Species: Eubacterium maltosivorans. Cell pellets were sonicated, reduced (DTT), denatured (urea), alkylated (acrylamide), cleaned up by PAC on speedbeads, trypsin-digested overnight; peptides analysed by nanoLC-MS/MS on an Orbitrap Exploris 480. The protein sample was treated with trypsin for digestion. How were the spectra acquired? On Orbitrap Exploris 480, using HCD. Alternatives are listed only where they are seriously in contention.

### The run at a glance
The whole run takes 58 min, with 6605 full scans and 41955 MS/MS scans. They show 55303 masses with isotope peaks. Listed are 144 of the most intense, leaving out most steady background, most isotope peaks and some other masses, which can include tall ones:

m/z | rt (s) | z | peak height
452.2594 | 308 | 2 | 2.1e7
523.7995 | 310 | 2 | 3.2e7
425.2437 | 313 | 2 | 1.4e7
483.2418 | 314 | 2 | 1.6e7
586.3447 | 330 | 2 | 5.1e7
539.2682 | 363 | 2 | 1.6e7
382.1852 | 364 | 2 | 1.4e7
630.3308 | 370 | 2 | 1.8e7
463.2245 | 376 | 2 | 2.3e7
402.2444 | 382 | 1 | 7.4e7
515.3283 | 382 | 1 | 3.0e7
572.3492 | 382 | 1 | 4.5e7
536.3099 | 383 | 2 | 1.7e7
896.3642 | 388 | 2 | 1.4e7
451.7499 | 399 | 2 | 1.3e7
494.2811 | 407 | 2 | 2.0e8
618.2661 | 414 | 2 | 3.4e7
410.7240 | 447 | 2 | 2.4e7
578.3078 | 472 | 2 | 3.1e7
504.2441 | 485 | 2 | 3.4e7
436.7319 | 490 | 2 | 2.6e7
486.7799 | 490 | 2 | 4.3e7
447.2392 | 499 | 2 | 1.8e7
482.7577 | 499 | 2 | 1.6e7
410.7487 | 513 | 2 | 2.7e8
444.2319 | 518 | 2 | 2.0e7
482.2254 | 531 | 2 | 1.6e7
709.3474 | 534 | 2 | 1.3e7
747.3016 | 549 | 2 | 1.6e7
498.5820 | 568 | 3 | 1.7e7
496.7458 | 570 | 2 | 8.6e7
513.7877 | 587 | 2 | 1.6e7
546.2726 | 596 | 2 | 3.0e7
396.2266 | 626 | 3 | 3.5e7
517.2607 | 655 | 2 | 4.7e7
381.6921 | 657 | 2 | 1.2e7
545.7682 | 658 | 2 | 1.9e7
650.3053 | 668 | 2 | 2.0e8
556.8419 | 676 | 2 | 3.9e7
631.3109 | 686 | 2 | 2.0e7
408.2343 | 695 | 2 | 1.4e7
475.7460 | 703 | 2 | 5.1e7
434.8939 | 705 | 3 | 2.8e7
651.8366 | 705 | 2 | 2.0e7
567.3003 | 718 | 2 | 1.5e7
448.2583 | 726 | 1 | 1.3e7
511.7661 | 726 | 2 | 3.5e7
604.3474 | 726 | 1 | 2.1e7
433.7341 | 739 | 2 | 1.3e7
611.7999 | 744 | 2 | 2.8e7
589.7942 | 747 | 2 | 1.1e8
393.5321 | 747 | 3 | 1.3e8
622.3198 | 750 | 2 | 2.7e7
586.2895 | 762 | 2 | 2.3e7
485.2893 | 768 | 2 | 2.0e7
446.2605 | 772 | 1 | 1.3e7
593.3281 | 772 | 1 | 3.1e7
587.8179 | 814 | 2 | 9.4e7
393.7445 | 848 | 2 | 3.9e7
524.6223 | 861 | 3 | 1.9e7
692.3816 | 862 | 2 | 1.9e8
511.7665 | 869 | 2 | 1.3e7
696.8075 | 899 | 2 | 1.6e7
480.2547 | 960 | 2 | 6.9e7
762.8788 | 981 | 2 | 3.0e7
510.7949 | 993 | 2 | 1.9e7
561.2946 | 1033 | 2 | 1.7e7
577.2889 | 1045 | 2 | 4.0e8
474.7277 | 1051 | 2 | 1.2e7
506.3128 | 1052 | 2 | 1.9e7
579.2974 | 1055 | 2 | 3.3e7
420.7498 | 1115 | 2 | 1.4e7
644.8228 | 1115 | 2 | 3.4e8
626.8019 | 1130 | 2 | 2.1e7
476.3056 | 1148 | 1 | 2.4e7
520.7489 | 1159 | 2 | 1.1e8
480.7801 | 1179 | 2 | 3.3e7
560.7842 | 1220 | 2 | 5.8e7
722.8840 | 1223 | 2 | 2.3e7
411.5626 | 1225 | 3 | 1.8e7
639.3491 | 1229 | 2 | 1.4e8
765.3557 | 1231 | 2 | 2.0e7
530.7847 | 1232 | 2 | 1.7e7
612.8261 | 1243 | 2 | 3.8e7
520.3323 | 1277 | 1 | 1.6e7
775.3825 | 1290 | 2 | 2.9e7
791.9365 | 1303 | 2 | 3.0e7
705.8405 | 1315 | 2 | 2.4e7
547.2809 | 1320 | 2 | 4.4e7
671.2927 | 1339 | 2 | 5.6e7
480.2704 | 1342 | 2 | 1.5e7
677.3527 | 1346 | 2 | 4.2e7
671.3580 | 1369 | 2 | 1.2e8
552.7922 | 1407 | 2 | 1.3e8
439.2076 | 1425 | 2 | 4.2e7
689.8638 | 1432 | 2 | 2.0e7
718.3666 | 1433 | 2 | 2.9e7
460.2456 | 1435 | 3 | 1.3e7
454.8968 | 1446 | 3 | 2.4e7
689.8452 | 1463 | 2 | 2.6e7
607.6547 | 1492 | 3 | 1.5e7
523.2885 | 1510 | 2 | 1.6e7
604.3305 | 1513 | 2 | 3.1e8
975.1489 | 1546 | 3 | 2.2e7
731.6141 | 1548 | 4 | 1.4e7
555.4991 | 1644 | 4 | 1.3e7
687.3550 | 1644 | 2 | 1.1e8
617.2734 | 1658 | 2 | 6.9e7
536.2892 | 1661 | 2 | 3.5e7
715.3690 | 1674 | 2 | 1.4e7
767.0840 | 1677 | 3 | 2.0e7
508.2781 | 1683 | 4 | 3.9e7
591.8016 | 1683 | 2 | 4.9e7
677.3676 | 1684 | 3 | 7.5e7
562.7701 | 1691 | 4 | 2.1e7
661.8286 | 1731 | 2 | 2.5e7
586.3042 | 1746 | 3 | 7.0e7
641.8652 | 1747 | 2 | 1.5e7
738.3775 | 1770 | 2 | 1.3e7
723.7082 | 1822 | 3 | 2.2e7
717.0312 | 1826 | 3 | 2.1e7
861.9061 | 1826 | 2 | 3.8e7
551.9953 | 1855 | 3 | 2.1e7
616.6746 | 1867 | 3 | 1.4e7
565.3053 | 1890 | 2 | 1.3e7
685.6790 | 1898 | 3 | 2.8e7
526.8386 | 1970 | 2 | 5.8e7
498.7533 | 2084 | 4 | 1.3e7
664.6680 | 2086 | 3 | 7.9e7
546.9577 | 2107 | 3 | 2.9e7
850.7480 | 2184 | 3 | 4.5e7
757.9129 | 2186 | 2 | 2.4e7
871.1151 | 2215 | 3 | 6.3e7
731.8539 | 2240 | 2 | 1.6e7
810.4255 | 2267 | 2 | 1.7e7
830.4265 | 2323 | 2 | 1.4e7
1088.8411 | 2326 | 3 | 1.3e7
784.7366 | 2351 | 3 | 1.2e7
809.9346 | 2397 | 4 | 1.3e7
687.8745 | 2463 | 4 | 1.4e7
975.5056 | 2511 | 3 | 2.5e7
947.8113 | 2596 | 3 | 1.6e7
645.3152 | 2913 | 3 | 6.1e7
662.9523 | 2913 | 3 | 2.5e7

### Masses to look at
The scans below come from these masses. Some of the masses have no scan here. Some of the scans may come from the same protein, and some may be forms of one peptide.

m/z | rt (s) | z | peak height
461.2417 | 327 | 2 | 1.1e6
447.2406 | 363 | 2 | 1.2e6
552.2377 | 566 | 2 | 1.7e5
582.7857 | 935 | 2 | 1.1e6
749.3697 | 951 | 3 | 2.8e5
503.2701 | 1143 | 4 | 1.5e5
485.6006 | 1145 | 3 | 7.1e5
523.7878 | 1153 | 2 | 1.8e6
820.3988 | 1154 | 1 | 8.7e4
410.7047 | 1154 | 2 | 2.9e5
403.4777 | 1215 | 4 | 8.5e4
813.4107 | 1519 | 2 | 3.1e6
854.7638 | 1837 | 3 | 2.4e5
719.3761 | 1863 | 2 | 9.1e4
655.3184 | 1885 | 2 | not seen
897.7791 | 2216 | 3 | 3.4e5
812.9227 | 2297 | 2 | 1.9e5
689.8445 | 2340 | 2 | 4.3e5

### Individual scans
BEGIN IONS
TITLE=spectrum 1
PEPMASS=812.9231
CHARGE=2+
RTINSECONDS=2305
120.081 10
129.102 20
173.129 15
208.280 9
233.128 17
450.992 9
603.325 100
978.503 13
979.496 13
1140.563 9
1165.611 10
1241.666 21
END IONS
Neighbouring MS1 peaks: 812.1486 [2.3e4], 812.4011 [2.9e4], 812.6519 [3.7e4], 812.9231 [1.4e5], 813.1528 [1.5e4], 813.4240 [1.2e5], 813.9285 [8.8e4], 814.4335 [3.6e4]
Ion assignments: {"y5": 603.325, "y8": 978.503, "a2": 173.129, "immonium F": 120.081}
Peptide call: TVPYSVFIDPPFSR
Reliability: toss-up, 60%
Runners-up: none found

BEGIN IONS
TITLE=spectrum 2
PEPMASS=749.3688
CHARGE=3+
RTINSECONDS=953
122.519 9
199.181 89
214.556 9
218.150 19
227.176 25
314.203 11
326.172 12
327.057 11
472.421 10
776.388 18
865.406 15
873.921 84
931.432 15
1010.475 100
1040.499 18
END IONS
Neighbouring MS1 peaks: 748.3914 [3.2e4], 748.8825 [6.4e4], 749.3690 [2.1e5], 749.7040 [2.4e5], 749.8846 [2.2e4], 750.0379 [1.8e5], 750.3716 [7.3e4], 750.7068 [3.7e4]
Ion assignments: {"y2": 218.150, "y16(2+)": 873.921, "y17(2+)": 931.432, "y19(2+)": 1010.475, "b2": 227.176, "b3": 314.203, "y16-NH3(2+)": 865.406, "a2": 199.181}
Peptide call: LISADPNGANKSSEEC[Propionamide]VEIAK
Reliability: long shot, 30%
Runners-up: none found

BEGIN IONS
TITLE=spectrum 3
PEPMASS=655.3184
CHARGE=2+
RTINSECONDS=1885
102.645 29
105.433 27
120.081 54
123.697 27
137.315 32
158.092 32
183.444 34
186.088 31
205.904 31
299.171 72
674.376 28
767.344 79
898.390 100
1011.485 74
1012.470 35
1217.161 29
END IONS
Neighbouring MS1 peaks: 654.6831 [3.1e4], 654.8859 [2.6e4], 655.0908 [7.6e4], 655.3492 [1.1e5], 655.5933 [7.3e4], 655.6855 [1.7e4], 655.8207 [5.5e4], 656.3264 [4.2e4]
Ion assignments: {"y6": 767.344, "y7": 898.390, "y8": 1011.485, "b2": 186.088, "b3": 299.171, "a2": 158.092, "immonium F": 120.081}
Peptide call: NALLMGMEFQR
Reliability: very likely, 90%
Runners-up: none found

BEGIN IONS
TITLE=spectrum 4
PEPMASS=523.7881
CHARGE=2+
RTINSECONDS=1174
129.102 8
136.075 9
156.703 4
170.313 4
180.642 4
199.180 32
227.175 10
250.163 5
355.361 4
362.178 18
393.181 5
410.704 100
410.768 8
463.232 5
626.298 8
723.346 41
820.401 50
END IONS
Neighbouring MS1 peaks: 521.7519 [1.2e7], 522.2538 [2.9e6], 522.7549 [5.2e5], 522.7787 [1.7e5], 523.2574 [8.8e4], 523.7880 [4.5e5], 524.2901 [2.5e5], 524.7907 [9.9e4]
Ion assignments: {"y4": 463.232, "y5": 626.298, "y6": 723.346, "y6(2+)": 362.178, "y7": 820.401, "y7(2+)": 410.704, "b2": 227.175, "y1-H2O": 129.102, "a2": 199.180, "immonium Y": 136.075}
Peptide call: ILPPYMGQK
Reliability: near certain, 99%
Runners-up: none found

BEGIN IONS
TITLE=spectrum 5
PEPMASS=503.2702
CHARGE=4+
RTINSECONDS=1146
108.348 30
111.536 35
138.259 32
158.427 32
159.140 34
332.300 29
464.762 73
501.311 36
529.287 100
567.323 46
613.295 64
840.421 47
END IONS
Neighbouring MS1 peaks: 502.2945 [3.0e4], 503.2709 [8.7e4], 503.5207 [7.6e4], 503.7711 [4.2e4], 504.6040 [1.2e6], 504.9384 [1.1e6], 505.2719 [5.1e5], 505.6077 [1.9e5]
Ion assignments: {"y4": 501.311, "y9(2+)": 464.762, "y10(2+)": 529.287, "b6": 613.295, "b8": 840.421}
Peptide call: KPNTDGLNLEAAGVEKTPR
Reliability: very likely, 90%
Runners-up: none found

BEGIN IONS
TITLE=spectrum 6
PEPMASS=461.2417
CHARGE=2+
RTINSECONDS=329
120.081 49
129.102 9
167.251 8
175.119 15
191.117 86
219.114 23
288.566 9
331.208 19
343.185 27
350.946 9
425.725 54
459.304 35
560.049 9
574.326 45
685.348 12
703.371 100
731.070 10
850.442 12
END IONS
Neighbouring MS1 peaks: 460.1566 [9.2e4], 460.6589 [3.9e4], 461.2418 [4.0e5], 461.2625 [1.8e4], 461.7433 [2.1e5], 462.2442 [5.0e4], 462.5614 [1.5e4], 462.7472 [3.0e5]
Ion assignments: {"y1": 175.119, "y3": 331.208, "y4": 459.304, "y5": 574.326, "y6": 703.371, "y7": 850.442, "y7(2+)": 425.725, "b2": 219.114, "y6-H2O(2+)": 343.185, "a2": 191.117, "immonium F": 120.081}
Peptide call: AFEDKGVR
Reliability: near certain, 99%
Runners-up: none found

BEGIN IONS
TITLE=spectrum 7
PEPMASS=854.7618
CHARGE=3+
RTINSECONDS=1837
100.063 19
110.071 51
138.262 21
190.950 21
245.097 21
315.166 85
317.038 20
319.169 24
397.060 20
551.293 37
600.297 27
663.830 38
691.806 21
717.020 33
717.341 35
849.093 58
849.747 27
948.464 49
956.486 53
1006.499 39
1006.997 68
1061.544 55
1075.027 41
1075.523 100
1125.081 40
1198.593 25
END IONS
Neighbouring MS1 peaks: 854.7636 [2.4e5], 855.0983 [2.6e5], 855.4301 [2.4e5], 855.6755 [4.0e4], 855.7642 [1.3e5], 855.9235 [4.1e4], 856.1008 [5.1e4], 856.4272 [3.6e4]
Ion assignments: {"y3": 319.169, "y8": 948.464, "y9": 1061.544, "y10": 1198.593, "y12(2+)": 663.830, "y19(2+)": 1006.499, "y20(2+)": 1075.027, "b3": 315.166, "b5": 551.293, "parent-NH3(3+)": 849.093, "immonium H": 110.071, "y19(2+) M+1": 1006.997, "y20(2+) M+1": 1075.523}
Peptide call: NSIVHTGAVIEDGAHLENC[Propionamide]IVGSR
Reliability: long shot, 35%
Runners-up: none found

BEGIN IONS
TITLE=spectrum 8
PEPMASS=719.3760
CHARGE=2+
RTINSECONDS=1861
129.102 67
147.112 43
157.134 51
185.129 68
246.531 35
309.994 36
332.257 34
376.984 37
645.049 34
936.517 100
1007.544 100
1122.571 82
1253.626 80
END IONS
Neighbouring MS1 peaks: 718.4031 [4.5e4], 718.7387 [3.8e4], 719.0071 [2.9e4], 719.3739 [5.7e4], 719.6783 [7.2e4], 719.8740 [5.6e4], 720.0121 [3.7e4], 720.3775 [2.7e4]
Ion assignments: {"y8": 936.517, "y9": 1007.544, "y10": 1122.571, "y11": 1253.626, "b2": 185.129, "a2": 157.134}
Peptide call: LAMDAGLDYTVLR
Reliability: very likely, 90%
Runners-up: none found

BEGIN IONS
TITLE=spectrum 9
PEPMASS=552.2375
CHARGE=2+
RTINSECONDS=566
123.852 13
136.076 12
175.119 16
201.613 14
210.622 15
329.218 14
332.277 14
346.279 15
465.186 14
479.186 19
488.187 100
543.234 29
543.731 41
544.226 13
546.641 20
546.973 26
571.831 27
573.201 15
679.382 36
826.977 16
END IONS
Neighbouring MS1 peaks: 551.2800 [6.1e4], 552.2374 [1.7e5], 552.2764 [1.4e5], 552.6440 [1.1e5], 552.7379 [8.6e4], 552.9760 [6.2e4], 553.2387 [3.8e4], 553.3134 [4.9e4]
Ion assignments: none made
Peptide call: no confident match

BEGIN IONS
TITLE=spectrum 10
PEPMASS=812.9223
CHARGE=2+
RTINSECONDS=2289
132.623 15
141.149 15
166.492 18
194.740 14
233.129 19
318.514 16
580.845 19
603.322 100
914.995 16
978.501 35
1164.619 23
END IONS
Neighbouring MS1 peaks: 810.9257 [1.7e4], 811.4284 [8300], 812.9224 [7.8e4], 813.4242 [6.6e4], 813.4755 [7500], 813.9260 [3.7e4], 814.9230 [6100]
Ion assignments: {"y5": 603.322, "y8": 978.501, "y10": 1164.619}
Peptide call: TVPYSVFIDPPFSR
Reliability: toss-up, 60%
Runners-up: none found

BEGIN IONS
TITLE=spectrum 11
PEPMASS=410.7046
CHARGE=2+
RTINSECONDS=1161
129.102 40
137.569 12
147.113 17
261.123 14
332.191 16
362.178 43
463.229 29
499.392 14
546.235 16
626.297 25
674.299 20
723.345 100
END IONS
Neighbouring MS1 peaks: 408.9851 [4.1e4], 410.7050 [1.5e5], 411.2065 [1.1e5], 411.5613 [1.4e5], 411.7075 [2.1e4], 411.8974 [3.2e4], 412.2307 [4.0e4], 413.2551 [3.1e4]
Compared with scan 4, the neutral mass is about 226.17 Da lighter. The two peak together, so the shorter may have broken off the longer in the ion source. Shared peaks include scan 4's y4, y5, y6 and y6(2+).
Ion assignments: {"y1": 147.113, "y3": 332.191, "y4": 463.229, "y5": 626.297, "y6": 723.345, "y6(2+)": 362.178, "b5": 546.235, "b6": 674.299, "y1-H2O": 129.102, "int. PY": 261.123}
Peptide call: PPYMGQK
Reliability: near certain, 99%
Runners-up: none found

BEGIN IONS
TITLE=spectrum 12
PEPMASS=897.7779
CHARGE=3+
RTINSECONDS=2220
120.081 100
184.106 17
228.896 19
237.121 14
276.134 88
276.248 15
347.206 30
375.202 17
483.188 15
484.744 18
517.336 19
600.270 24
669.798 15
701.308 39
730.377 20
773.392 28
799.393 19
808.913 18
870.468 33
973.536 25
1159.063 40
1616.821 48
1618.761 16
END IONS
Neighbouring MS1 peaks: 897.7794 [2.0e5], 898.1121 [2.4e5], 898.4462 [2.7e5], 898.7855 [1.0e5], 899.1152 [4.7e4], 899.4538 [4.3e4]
Ion assignments: {"y4": 517.336, "y14": 1616.821, "y14(2+)": 808.913, "y21(2+)": 1159.063, "b3": 276.134, "b4": 375.202, "a4": 347.206, "immonium F": 120.081}
Peptide call: AGFVPSDSNVTPDATMQDILDLKEK
Reliability: toss-up, 60%
Runners-up: none found

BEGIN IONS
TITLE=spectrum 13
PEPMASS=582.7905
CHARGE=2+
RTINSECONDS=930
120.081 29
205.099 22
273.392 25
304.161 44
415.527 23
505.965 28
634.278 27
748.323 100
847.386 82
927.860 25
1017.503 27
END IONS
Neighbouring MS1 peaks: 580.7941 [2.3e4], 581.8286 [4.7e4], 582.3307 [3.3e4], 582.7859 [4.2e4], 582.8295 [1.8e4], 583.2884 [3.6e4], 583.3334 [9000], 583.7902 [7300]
Ion assignments: {"y2": 304.161, "y5": 634.278, "y6": 748.323, "y7": 847.386, "y9": 1017.503, "b2": 205.099, "immonium F": 120.081}
Peptide call: FGIVNTNDER
Reliability: very likely, 90%
Runners-up: none found

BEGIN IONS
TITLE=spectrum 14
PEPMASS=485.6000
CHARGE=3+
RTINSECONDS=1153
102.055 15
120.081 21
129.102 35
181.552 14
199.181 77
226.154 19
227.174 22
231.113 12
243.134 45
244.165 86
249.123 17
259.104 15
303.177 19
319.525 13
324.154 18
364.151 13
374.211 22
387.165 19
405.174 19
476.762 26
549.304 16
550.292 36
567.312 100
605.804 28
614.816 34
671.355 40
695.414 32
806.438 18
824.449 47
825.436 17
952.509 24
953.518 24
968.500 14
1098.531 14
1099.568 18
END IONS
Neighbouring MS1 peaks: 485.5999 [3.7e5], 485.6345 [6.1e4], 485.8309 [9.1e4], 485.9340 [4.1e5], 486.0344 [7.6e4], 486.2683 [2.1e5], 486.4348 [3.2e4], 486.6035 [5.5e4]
Ion assignments: {"y2": 244.165, "y5": 567.312, "y6": 695.414, "y7": 824.449, "y8": 952.509, "y8(2+)": 476.762, "y9": 1099.568, "y9(2+)": 550.292, "y10(2+)": 614.816, "y11(2+)": 671.355, "b2": 227.174, "y1-H2O": 129.102, "y2-H2O": 226.154, "y5-H2O": 549.304, "y7-H2O": 806.438, "y10-H2O(2+)": 605.804, "b8-NH3": 968.500, "a2": 199.181, "int. LE": 243.134, "int. PPE": 324.154, "int. EFQ-H2O": 387.165, "int. EFQ": 405.174, "immonium E": 102.055, "immonium F": 120.081, "y8 M+1": 953.518}
Peptide call: ILEFQEKPPEPK
Reliability: near certain, 99%
Runners-up: none found

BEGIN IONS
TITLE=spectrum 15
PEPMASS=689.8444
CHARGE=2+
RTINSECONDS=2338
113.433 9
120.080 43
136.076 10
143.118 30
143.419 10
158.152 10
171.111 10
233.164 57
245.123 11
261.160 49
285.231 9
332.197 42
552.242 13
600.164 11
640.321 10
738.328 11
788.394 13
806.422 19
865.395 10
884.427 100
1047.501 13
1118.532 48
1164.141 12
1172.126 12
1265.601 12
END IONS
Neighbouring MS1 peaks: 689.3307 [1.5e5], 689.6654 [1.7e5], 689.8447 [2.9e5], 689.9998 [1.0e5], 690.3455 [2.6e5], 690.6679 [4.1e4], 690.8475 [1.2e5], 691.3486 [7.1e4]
Ion assignments: {"y7": 884.427, "y8": 1047.501, "y9": 1118.532, "y10": 1265.601, "b2": 261.160, "b3": 332.197, "a2": 233.164, "int. PFSGY": 552.242, "int. PFSGYW": 738.328, "immonium F": 120.080, "immonium Y": 136.076}
Peptide call: IFAYPFSGYWK
Reliability: near certain, 99%
Runners-up: none found

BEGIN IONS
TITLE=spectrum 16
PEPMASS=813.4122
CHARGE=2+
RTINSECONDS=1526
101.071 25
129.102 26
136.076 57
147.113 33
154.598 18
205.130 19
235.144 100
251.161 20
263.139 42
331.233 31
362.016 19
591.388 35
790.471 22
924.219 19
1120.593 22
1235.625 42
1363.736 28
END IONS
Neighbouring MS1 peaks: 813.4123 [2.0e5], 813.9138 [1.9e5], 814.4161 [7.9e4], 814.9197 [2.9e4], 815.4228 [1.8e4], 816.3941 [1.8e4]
Ion assignments: {"y1": 147.113, "y3": 331.233, "y5": 591.388, "y7": 790.471, "y10": 1120.593, "y11": 1235.625, "b2": 263.139, "y1-H2O": 129.102, "a2": 235.144, "immonium Q": 101.071, "immonium Y": 136.076}
Peptide call: YVQDNTDAQFIALK
Reliability: near certain, 99%
Runners-up: none found

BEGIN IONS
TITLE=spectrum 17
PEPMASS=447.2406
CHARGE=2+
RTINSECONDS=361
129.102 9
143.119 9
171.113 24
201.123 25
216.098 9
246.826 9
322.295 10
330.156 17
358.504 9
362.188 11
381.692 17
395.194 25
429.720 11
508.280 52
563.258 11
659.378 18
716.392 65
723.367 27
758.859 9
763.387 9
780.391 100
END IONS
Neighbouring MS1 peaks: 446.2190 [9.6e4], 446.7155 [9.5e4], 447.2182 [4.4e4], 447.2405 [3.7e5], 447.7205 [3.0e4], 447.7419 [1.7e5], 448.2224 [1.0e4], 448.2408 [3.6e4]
Ion assignments: {"y3": 395.194, "y4": 508.280, "y6": 723.367, "y6(2+)": 362.188, "y7": 780.391, "b2": 171.113, "y1-H2O": 129.102, "y7-CH4SO": 716.392, "y7-H2O(2+)": 381.692, "a2": 143.119, "int. SQ": 216.098}
Peptide call: LGSQIM[Oxidation]TK
Reliability: near certain, 98%
Runners-up: none found

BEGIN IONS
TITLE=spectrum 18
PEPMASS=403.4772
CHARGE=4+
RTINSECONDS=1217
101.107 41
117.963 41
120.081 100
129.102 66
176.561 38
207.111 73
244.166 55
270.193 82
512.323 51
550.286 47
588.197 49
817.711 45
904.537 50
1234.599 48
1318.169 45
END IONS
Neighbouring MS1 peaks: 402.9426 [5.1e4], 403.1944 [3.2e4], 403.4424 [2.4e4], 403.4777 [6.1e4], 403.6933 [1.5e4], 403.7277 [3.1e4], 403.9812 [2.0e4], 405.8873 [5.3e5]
Ion assignments: {"y2": 244.166, "y9(2+)": 550.286, "b2": 270.193, "b4": 512.323, "y1-H2O": 129.102, "immonium K": 101.107, "immonium F": 120.081}
Peptide call: RILEFQEKPPEPK
Reliability: likely, 80%
Runners-up: none found

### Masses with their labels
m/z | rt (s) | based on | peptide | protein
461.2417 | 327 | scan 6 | AFEDKGVR | Pyridine nucleotide-disulfide oxidoreductase (A0A4P9C7M9)
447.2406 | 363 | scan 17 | LGSQIM[Oxidation]TK | rplM
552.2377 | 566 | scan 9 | unlabelled | -
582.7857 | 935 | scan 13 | FGIVNTNDER | glgC
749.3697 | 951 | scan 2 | LISADPNGANKSSEEC[Propionamide]VEIAK (only a guess) | Acetyl-CoA synthase subunit delta (A0A4P9CEB2), if the peptide is right
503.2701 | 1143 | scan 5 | KPNTDGLNLEAAGVEKTPR | Pyridine nucleotide-disulfide oxidoreductase (A0A4P9C7M9)
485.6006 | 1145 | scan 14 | ILEFQEKPPEPK | glgC
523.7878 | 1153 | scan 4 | ILPPYMGQK | glgC
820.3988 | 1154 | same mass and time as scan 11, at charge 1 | PPYMGQK | glgC
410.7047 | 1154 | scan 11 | PPYMGQK | glgC
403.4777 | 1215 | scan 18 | RILEFQEKPPEPK (uncertain) | glgC, if the peptide is right
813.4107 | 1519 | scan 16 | YVQDNTDAQFIALK | Acetyl-CoA synthase subunit delta (A0A4P9CEB2)
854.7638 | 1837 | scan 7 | NSIVHTGAVIEDGAHLENC[Propionamide]IVGSR (only a guess) | glgC, if the peptide is right
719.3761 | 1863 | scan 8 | LAMDAGLDYTVLR | Pyridine nucleotide-disulfide oxidoreductase (A0A4P9C7M9)
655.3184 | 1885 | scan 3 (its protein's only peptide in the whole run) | NALLMGMEFQR | pepT (rests on one peptide)
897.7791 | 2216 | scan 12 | AGFVPSDSNVTPDATMQDILDLKEK (uncertain) | IMP dehydrogenase (A0A4P9C9K0), if the peptide is right
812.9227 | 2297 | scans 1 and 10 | TVPYSVFIDPPFSR (uncertain) | Pyridine nucleotide-disulfide oxidoreductase (A0A4P9C7M9), if the peptide is right
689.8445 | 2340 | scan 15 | IFAYPFSGYWK | glgC

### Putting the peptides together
- Scans 4, 11, 13, 14 and 15: 5 peptides of Glucose-1-phosphate adenylyltransferase (glgC, A0A4P9C7X1). These scans cover residues 86-94, 163-172, 174-185 and 233-243 of its 374 residues. Scans 7 and 18 may belong here too.
- Scans 5, 6 and 8: 3 peptides of Pyridine nucleotide-disulfide oxidoreductase (CPZ25_009030, A0A4P9C7M9). These scans cover residues 220-227, 269-287 and 423-435 of its 454 residues. Scans 1 and 10 may belong here too.